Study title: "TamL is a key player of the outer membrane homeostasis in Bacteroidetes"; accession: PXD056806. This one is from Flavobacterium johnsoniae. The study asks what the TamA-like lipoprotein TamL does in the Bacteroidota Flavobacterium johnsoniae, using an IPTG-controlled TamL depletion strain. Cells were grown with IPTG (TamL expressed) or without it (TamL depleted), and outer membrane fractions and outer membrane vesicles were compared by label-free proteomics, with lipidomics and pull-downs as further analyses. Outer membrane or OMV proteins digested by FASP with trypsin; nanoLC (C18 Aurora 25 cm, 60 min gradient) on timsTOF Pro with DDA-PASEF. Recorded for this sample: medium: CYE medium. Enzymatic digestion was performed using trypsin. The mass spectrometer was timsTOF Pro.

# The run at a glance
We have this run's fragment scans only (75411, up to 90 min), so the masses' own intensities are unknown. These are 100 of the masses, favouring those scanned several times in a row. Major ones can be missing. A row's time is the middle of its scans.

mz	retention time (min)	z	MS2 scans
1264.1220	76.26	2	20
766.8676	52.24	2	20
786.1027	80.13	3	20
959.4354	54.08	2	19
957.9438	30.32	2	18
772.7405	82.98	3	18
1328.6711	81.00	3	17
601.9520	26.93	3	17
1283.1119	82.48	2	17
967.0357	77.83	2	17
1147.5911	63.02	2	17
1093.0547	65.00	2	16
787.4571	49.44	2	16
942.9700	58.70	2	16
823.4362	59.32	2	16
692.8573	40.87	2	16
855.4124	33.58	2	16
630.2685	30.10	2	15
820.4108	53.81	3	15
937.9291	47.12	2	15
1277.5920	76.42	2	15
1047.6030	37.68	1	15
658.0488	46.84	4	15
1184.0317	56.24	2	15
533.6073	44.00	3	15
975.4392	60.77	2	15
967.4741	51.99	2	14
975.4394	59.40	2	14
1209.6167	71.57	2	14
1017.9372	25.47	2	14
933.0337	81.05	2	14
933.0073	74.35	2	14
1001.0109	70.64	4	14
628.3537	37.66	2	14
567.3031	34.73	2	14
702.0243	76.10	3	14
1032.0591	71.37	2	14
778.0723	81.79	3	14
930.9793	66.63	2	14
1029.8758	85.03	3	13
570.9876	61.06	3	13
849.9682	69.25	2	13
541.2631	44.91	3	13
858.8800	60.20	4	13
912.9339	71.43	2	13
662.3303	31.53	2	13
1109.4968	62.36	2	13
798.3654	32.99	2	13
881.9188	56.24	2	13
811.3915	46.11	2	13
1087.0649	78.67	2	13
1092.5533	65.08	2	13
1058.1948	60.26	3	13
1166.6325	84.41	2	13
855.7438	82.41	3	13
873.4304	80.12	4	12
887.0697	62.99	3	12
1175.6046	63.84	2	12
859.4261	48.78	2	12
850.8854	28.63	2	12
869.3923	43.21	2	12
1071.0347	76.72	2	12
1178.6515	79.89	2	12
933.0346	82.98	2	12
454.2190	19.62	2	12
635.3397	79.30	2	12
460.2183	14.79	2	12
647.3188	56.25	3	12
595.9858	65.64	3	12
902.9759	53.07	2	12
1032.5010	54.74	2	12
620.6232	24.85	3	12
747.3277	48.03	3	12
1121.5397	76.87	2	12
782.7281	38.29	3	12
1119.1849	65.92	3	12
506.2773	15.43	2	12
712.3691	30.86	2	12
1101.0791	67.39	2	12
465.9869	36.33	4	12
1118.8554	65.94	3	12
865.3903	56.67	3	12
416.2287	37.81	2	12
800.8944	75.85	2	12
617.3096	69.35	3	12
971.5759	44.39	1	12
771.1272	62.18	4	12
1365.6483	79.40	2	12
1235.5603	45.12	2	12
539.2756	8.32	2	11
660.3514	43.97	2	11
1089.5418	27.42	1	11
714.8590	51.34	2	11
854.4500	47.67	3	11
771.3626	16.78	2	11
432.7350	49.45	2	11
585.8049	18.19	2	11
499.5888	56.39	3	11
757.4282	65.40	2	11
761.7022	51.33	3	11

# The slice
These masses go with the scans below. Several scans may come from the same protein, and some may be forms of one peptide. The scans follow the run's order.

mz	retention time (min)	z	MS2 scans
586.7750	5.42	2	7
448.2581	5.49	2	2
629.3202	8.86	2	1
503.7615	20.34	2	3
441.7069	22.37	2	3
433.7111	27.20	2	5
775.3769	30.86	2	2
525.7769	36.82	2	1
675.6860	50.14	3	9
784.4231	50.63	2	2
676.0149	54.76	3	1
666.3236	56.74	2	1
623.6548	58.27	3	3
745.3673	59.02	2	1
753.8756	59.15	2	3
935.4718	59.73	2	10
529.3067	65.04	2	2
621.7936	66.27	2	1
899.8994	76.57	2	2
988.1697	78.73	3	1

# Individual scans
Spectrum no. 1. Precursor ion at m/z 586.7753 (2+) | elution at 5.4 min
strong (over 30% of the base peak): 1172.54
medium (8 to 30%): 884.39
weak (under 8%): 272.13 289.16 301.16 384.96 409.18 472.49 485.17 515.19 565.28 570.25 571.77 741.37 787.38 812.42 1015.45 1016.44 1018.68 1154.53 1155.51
Peptide candidates:
* M[+15.9949]YNTEKTNR - 0.60
Source protein: Phosphate-selective porin (SAMN05444388_10653, A0A1M5PVS1), if the peptide is right
Ion assignments:
ion	m/z
y2-17	272.13
y2	289.16
b7	884.39
precursor	1172.54

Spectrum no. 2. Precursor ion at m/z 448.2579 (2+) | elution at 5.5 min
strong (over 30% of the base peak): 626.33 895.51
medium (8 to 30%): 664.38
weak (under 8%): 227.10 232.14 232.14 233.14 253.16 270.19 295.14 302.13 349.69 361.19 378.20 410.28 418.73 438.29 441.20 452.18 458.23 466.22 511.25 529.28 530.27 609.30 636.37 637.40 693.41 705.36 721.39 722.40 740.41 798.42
Peptide candidates:
* LRPAPQ[+0.9840]GR - 0.99
Source protein: Large ribosomal subunit protein uL22 (rplV, A5FMZ5)
Ion assignments:
ion	m/z
y2	232.14
b2-17	253.16
b2	270.19
y3	361.19
b4	438.29
y4-17	441.20
y4	458.23
y5	529.28
y6-17	609.30
y6	626.33
b6	664.38
b7	721.39
precursor	895.51

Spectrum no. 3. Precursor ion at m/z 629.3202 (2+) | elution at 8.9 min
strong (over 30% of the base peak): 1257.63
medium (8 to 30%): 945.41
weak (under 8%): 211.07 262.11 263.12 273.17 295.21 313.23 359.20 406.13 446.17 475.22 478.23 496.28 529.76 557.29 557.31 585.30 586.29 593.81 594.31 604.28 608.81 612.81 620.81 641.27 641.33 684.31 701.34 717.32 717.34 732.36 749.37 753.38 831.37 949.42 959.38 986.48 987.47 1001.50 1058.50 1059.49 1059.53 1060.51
Peptide candidates:
* AKLNNC[+57.0215]PTSPR - 0.99
Source protein: Large ribosomal subunit protein uL22 (rplV, A5FMZ5)
Ion assignments:
ion	m/z
b3-18	295.21
b3	313.23
y3	359.20
C[+57.0215]PTS internal	446.17
y9(2+)	529.76
y5	557.31
y10-17(2+)	585.30
y10(2+)	593.81
y10(2+) iso1	594.31
precursor-17(2+)	620.81
b6-17	684.31
b6	701.34
y6	717.34
y7	831.37
y8	945.41
b9	986.48
y9	1058.50

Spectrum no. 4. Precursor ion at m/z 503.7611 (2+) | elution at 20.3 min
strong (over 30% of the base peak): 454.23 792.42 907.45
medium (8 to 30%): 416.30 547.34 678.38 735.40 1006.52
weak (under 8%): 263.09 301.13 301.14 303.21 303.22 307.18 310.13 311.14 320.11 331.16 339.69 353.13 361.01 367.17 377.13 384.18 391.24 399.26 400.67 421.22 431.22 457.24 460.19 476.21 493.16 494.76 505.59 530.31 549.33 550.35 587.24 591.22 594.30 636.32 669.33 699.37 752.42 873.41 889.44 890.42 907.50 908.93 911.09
Peptide candidates:
* VDGGMMLKR - 0.99
Source protein: Large ribosomal subunit protein uL22 (rplV, A5FMZ5)
Ion assignments:
ion	m/z
MM internal	263.09
y2	303.22
b4-18	311.14
GMM internal	320.11
y5(2+)	339.69
GGMM internal	377.13
y3-17	399.26
y3	416.30
y8(2+)	454.23
b5	460.19
precursor-18(2+)	494.76
y4-17	530.31
y4	547.34
b6	591.22
y5	678.38
y6	735.40
y7	792.42
y8-18	889.44
y8-17	890.42
y8	907.45
precursor	1006.52

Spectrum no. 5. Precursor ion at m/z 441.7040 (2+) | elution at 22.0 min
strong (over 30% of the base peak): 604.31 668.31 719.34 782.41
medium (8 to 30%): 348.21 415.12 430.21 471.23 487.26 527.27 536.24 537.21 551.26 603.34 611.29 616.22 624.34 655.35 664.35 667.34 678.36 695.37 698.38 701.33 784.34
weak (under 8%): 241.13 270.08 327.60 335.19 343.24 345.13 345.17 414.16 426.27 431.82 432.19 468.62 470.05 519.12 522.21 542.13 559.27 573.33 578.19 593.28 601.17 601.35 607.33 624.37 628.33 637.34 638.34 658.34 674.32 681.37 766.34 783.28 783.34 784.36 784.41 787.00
Relative to scan 4, this peptide measures about 124.11 Da lighter. Shifted by that mass: that scan's y6 to 611.29 (y5 here), y7 to 668.31 (y6 here), y8 to 783.34 (y7 here).
Peptide candidates:
* VDGGM[+15.9949]M[+15.9949]LK - 0.90
Source protein: Large ribosomal subunit protein uL22 (rplV, A5FMZ5)
Ion assignments:
ion	m/z
y5	611.29
y6	668.31
y7-64	719.34
y7	783.34

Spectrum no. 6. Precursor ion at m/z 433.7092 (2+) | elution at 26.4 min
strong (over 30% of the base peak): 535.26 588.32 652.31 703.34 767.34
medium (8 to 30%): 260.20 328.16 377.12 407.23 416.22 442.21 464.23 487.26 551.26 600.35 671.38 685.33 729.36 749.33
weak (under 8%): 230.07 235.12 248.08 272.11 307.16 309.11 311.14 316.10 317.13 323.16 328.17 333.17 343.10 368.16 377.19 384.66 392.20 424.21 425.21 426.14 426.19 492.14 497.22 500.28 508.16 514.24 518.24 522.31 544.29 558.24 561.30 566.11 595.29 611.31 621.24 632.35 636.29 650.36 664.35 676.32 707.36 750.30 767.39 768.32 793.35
Against scan 5, this peptide measures about 15.99 Da lighter. Shifted by that mass: that scan's y5 to 595.29, y6 to 652.31, y7 to 767.34.
Peptide candidates:
* VDGGMM[+15.9949]LK - 0.95
* VDGGM[+15.9949]MLK - 0.05
The doubt is over which residue is modified.
Source protein: Large ribosomal subunit protein uL22 (rplV, A5FMZ5)
Ion assignments, taking the likeliest candidate:
ion	m/z
y2	260.20
b4-18	311.14
y3	407.23
y6-64	588.32
y5	595.29
y6	652.31
y7-64	703.34
y7-18	749.33
y7	767.34

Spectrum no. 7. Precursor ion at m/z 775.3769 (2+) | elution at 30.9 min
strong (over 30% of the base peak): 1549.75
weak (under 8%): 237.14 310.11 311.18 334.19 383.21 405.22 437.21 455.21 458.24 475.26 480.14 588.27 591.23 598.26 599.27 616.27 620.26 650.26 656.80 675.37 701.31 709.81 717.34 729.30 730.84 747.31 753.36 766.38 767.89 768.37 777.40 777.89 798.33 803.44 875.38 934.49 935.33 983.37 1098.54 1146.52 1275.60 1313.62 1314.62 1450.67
Peptide candidates:
* VHTDYMQTVAATGR - 0.99
Source protein: DNA polymerase I (polA, A5FJH6)
Ion assignments:
ion	m/z
b2	237.14
y5-17	458.24
y5	475.26
a5	588.27
b5-18	598.26
b5	616.27
y7	675.37
y13-17(2+)	717.34
b6-18	729.30
b6	747.31
y8	803.44
b7	875.38
y9	934.49
b10	1146.52
y12	1313.62
y12 iso1	1314.62
y13	1450.67
precursor	1549.75

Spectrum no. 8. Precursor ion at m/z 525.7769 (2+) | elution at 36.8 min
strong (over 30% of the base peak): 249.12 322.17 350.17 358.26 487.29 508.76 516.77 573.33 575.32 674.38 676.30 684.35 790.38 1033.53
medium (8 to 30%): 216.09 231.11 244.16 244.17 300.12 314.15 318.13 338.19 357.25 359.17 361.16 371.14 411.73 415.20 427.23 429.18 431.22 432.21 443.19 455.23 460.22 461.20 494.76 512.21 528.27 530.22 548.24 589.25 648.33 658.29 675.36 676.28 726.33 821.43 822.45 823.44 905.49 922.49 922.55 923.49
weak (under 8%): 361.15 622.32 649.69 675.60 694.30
Peptide candidates:
* QTFTSEIPK - 0.99
Source protein: Polyketide cyclase / dehydrase and lipid transport (SAMN05444388_102329, A0A1M5J055)
Ion assignments:
ion	m/z
y2	244.17
TSE-18 internal	300.12
TSE internal	318.13
TFT internal	350.17
y3	357.25
b3-18	359.17
b4-18	460.22
b4-17	461.20
precursor-18(2+)	516.77
b5-17	548.24
y5	573.33
y6	674.38
b6-18	676.30
b6	694.30
b7-17	790.38
y7	821.43
y8	922.49

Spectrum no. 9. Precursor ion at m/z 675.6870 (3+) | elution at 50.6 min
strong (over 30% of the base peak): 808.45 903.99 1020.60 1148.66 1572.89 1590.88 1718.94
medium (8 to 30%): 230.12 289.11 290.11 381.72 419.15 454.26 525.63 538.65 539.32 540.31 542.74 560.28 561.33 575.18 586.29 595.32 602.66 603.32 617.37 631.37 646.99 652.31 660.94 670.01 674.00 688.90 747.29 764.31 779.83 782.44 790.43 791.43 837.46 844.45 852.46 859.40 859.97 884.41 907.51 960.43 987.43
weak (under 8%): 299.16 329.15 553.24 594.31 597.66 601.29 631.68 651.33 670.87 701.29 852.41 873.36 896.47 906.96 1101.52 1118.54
Peptide candidates:
* RSNHVTIVLGAINNTQSNS - 0.99
Source protein: Large ribosomal subunit protein uL22 (rplV, A5FMZ5)
Ion assignments:
ion	m/z
TQ internal	230.12
y3-18	289.11
b8(2+)	454.26
b10(2+)	539.32
b5	594.31
b12(2+)	631.37
precursor-17(3+)	670.01
y7-17	747.29
y7	764.31
b7-18	790.43
b7	808.45
y8-18	859.40
b16(2+)	859.97
b8	907.51
y10-18	987.43
b9	1020.60
y11-17	1101.52
y11	1118.54
b11	1148.66
b15-18	1572.89
b15	1590.88
b16	1718.94

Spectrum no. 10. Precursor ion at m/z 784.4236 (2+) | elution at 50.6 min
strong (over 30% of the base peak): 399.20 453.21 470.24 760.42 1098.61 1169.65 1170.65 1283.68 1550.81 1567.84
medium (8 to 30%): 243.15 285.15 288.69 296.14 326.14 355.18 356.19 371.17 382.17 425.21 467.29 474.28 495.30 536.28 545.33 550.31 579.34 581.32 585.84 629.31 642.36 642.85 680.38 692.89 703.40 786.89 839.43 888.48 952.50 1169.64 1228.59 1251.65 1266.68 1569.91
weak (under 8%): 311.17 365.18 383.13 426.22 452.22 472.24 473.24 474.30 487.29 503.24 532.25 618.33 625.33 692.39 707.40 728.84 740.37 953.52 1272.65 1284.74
Peptide candidates:
* NAVNAPIQGSAADVIK - 0.99
Source protein: DNA polymerase I (polA, A5FJH6)
Ion assignments:
ion	m/z
b3	285.15
AVNA internal	356.19
b4-17	382.17
b4	399.20
b5-18	452.22
b5-17	453.21
b5	470.24
y4	474.30
y5	545.33
y13(2+)	642.36
b7	680.38
y7	703.40
y8	760.42
y9	888.48
y11	1098.61
y12	1169.65
y12 iso1	1170.65
y13-17	1266.68
y13	1283.68
precursor	1567.84

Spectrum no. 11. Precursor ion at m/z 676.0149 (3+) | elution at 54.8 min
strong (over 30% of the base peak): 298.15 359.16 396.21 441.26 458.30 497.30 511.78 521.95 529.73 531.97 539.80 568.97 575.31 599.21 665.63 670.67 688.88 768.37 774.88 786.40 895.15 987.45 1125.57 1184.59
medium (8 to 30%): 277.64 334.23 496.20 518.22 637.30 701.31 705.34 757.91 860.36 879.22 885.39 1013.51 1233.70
Peptide candidates:
* RSN[+0.9840]HVTIVLGAINNTQSNS - 0.60
Source protein: Large ribosomal subunit protein uL22 (rplV, A5FMZ5), if the peptide is right
Ion assignments:
ion	m/z
b5(2+)	298.15
b3	359.16
b7-18(2+)	396.21
y5-18	518.22
b10(2+)	539.80
b11(2+)	575.31
b13(2+)	688.88
y8-17	860.36
y10-18	987.45
precursor(2+)	1013.51

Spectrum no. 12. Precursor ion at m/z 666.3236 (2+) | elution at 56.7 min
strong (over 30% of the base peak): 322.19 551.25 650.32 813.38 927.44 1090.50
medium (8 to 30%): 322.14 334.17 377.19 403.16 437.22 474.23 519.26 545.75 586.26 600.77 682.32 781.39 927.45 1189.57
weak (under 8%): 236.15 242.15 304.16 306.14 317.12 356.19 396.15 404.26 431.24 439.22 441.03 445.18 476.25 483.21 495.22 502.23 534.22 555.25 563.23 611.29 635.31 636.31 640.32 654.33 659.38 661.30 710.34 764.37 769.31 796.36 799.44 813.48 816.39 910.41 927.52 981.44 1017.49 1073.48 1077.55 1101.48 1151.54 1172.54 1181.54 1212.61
Peptide candidates:
* AAVYNYVNDFR - 0.99
Source protein: Polyketide cyclase / dehydrase and lipid transport (SAMN05444388_102329, A0A1M5J055)
Ion assignments:
ion	m/z
b3	242.15
y2	322.19
y3	437.22
b5-17	502.23
b5	519.26
y4-17	534.22
y8(2+)	545.75
y4	551.25
y5	650.32
b6	682.32
b7-17	764.37
b7	781.39
y6-17	796.36
y6	813.38
y7-17	910.41
y7	927.44
y8-17	1073.48
y8	1090.50
y9-17	1172.54
y9	1189.57

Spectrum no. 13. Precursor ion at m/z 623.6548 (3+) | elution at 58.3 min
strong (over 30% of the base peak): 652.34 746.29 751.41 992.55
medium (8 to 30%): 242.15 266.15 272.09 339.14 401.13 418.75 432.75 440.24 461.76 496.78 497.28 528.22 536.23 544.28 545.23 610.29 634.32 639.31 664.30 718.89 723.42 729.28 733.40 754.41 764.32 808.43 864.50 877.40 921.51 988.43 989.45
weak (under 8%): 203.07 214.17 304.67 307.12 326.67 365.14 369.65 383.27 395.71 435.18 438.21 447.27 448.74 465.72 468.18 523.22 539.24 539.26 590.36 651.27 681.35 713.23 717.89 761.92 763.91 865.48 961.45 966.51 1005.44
Against scan 9, this peptide measures about 156.10 Da lighter. Recurring here: that scan's y7. Moved by the same mass: scan 9's b5 to 438.21 (b4 here), b7 to 652.34 (b6 here), b8 to 751.41 (b7 here), b9 to 864.50 (b8 here), b11 to 992.55 (b10 here).
Peptide candidates:
* SNHVTIVLGAINNTQSNS - 0.99
Source protein: Large ribosomal subunit protein uL22 (rplV, A5FMZ5)
Ion assignments:
ion	m/z
y2-17	203.07
y3	307.12
b6(2+)	326.67
b3	339.14
b8(2+)	432.75
y4	435.18
b4	438.21
b10(2+)	496.78
y5	536.23
b5	539.26
b6-18	634.32
b6	652.34
b14(2+)	717.89
a7	723.42
b7-18	733.40
y7-18	746.29
b7	751.41
y7	764.32
b8	864.50
y8	877.40
b9	921.51
y10-17	988.43
b10	992.55

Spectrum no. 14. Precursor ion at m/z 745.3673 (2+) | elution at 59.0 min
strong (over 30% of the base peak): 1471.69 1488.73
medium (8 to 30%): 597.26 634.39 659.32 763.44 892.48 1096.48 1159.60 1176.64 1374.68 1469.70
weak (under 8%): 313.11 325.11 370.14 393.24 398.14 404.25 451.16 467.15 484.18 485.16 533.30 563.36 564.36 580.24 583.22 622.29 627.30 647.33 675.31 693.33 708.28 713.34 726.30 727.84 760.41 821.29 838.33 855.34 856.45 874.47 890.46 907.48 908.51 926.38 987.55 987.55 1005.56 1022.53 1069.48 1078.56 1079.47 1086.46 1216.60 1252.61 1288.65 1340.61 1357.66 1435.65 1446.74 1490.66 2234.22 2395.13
Peptide candidates:
* NSEGN[-17.0265]LEEAGLFVK - 0.75
Source protein: Large ribosomal subunit protein uL22 (rplV, A5FMZ5), if the peptide is right
Ion assignments:
ion	m/z
b3-18	313.11
b4-18	370.14
y3	393.24
b5-18	467.15
b5	485.16
y5	563.36
b6-18	580.24
y6	634.39
y7	763.44
b8-18	838.33
y8-18	874.47
y8	892.48
y9-18	987.55
y9	1005.56
b11-18	1079.47
y11	1159.60
y12	1288.65
y13-18	1357.66

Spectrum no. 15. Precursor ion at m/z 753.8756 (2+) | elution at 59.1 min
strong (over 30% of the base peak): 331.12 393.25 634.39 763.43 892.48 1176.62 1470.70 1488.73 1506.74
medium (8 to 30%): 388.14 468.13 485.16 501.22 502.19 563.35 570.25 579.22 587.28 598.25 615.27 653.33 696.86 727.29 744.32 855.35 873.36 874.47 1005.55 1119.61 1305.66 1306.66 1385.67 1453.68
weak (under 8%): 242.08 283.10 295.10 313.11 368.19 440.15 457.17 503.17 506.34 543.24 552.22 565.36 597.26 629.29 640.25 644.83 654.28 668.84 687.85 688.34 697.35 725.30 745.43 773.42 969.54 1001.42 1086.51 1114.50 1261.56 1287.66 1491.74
Peptide candidates:
* NSEGNLEEAGLFVK - 0.99
Source protein: Large ribosomal subunit protein uL22 (rplV, A5FMZ5)
Ion assignments:
ion	m/z
b3-18	313.11
b3	331.12
b4	388.14
y3	393.25
b5-17	485.16
b5	502.19
y4	506.34
y5	563.35
a6	587.28
b6-18	597.26
b6-17	598.25
b6	615.27
y6	634.39
y12-17(2+)	644.83
y12(2+)	653.33
y13-18(2+)	687.85
y13-17(2+)	688.34
y13(2+)	696.86
b7-17	727.29
b7	744.32
y7-18	745.43
y7	763.43
b8-18	855.35
b8	873.36
y8-18	874.47
y8	892.48
b10	1001.42
y9	1005.55
a11	1086.51
b11	1114.50
y10	1119.61
y11	1176.62
b12	1261.56
y12-18	1287.66
y12	1305.66
y12 iso1	1306.66
precursor	1506.74

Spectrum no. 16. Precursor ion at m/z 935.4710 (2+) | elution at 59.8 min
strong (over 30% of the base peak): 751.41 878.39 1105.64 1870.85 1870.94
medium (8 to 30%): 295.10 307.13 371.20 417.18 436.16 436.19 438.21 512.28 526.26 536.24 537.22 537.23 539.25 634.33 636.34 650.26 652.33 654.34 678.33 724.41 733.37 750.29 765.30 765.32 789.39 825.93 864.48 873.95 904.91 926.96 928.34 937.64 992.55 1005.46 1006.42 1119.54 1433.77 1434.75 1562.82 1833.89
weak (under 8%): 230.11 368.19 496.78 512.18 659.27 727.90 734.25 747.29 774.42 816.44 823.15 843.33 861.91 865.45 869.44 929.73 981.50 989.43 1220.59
Relative to scan 13, the neutral mass is about 0.98 Da heavier. Recurring here: that scan's b4, b5, b6, b7, b10, b10(2+) and y3. Shifted by that mass: scan 13's y4 to 436.16, y5 to 537.22, y7 to 765.30, y8 to 878.39.
Peptide candidates:
* SNHVTIVLGAINNTQ[+0.9840]SNS - 0.55
* SNHVTIVLGAINNTQSN[+0.9840]S - 0.35
The doubt is over which residue is modified.
Source protein: Large ribosomal subunit protein uL22 (rplV, A5FMZ5)
Ion assignments, taking the likeliest candidate:
ion	m/z
y3	307.13
y4	436.16
b4	438.21
b10(2+)	496.78
y5	537.22
b5	539.25
b6-18	634.33
b6	652.33
y7-18	747.29
b7	751.41
y7	765.30
b16(2+)	825.93
b8	864.48
b17-18(2+)	873.95
y8	878.39
precursor-17(2+)	926.96
y10-17	989.43
b10	992.55
b11	1105.64
y11	1119.54
b14	1434.75

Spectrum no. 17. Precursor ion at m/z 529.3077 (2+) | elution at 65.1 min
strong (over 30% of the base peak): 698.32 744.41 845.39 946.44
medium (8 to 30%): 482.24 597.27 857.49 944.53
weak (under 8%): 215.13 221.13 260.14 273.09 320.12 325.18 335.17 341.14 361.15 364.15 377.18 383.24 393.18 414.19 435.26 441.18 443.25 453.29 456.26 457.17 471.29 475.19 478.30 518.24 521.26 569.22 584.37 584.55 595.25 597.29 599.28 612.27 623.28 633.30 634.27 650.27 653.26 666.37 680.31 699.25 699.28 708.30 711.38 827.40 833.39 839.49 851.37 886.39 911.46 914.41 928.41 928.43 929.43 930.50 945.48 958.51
Peptide candidates:
* ISIC[+57.0215]LPINK - 0.99
Source protein: Polyketide cyclase / dehydrase and lipid transport (SAMN05444388_102329, A0A1M5J055)
Ion assignments:
ion	m/z
y4	471.29
y5	584.37
b6-18	666.37
y6	744.41
y7	857.49
y8	944.53
Likely co-fragmented peptide: ITFTDFGMK (2+), giving y3 335.17, y4 482.24, y5 597.27, y6 698.32, y7 845.39, y8 946.44

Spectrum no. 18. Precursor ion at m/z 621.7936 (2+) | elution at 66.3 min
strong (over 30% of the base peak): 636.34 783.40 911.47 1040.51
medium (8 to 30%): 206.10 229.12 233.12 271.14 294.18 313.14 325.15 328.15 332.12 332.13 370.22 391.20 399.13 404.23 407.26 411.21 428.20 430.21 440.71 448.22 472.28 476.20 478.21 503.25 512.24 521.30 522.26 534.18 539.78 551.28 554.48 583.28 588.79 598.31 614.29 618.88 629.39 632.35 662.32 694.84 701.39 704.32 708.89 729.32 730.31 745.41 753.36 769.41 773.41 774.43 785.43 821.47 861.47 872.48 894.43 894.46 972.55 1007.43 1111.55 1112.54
Peptide candidates:
* MAEQFDNLFK - 0.99
Source protein: DNA polymerase I (polA, A5FJH6)
Ion assignments:
ion	m/z
y2	294.18
b3	332.12
y3	407.26
y8-17(2+)	512.24
y4	521.30
y5	636.34
y6	783.40
y7-17	894.43
y7	911.47
y8	1040.51
y9	1111.55

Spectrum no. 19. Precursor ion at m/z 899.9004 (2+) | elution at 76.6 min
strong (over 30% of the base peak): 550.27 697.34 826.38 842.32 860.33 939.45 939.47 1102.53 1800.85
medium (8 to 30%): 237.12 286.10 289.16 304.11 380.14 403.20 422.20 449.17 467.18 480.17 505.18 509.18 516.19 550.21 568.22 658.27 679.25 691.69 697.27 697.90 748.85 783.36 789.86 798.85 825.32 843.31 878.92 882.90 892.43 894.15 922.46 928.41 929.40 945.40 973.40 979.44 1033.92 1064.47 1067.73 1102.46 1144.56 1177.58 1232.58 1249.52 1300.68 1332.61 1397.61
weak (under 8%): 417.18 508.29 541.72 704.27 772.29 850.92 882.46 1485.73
Peptide candidates:
* DSTYTEYLEFFNNR - 0.99
Source protein: Hypothetical lipoprotein (Fjoh_4891, A5FA84)
Ion assignments:
ion	m/z
y2	289.16
b3	304.11
y3	403.20
b4-18	449.17
b4	467.18
b5-18	550.21
y4	550.27
b5	568.22
b6-18	679.25
b6	697.27
y5	697.34
y12-18(2+)	789.86
y12(2+)	798.85
y6	826.38
b7-18	842.32
b7	860.33
y7	939.47
b8	973.40
b9	1102.46
y8	1102.53
b10	1249.52
y10	1332.61

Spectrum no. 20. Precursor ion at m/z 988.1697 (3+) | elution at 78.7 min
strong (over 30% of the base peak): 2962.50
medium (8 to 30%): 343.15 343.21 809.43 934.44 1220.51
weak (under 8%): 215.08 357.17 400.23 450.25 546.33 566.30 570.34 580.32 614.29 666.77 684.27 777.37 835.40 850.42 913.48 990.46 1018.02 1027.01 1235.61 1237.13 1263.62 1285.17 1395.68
Peptide candidates:
* VYMVTPDKDFAQLVSENIFMYKPAR - 0.60
Source protein: DNA polymerase I (polA, A5FJH6), if the peptide is right
Ion assignments:
ion	m/z
y3	343.21
y21(2+)	1235.61
y22(2+)	1285.17
b12	1395.68
precursor	2962.50

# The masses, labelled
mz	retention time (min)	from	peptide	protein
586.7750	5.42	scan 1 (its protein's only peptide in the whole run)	M[+15.9949]YNTEKTNR (uncertain)	Phosphate-selective porin (A0A1M5PVS1), if the peptide is right (rests on one peptide)
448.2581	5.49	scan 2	LRPAPQ[+0.9840]GR	rplV
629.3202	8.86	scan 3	AKLNNC[+57.0215]PTSPR	rplV
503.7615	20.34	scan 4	VDGGMMLKR	rplV
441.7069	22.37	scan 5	VDGGM[+15.9949]M[+15.9949]LK	rplV
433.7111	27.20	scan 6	VDGGMM[+15.9949]LK (site uncertain)	rplV
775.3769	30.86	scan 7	VHTDYMQTVAATGR	polA
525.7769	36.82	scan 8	QTFTSEIPK	Polyketide cyclase / dehydrase and lipid transport (A0A1M5J055)
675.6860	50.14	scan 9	RSNHVTIVLGAINNTQSNS	rplV
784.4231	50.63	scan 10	NAVNAPIQGSAADVIK	polA
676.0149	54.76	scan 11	RSN[+0.9840]HVTIVLGAINNTQSNS (uncertain)	rplV, if the peptide is right
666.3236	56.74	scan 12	AAVYNYVNDFR	Polyketide cyclase / dehydrase and lipid transport (A0A1M5J055)
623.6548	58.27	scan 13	SNHVTIVLGAINNTQSNS	rplV
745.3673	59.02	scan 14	NSEGN[-17.0265]LEEAGLFVK (uncertain)	rplV, if the peptide is right
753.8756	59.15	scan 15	NSEGNLEEAGLFVK	rplV
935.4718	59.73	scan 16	SNHVTIVLGAINNTQ[+0.9840]SNS (site uncertain)	rplV
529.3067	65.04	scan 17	ISIC[+57.0215]LPINK	Polyketide cyclase / dehydrase and lipid transport (A0A1M5J055)
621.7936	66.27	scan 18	MAEQFDNLFK	polA
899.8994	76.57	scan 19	DSTYTEYLEFFNNR	Hypothetical lipoprotein (A5FA84)
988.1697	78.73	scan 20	VYMVTPDKDFAQLVSENIFMYKPAR (uncertain)	polA, if the peptide is right

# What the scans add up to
- Scans 2, 3, 4, 5, 6, 9, 13, 15 and 16: 7 peptides of Large ribosomal subunit protein uL22 (rplV, A5FMZ5). These scans cover residues 22-32, 79-92, 96-112 and 119-137 of its 137 residues. Scans 11 and 14 may belong here too.
- Scans 7, 10 and 18: 3 peptides of DNA polymerase I (polA, A5FJH6). These scans cover residues 285-294, 675-688 and 863-878 of its 949 residues. Scan 20 may belong here too.
- Scans 8, 12 and 17: 3 peptides of Polyketide cyclase / dehydrase and lipid transport (SAMN05444388_102329, A0A1M5J055). These scans cover residues 42-52, 197-205 and 248-256 of its 393 residues.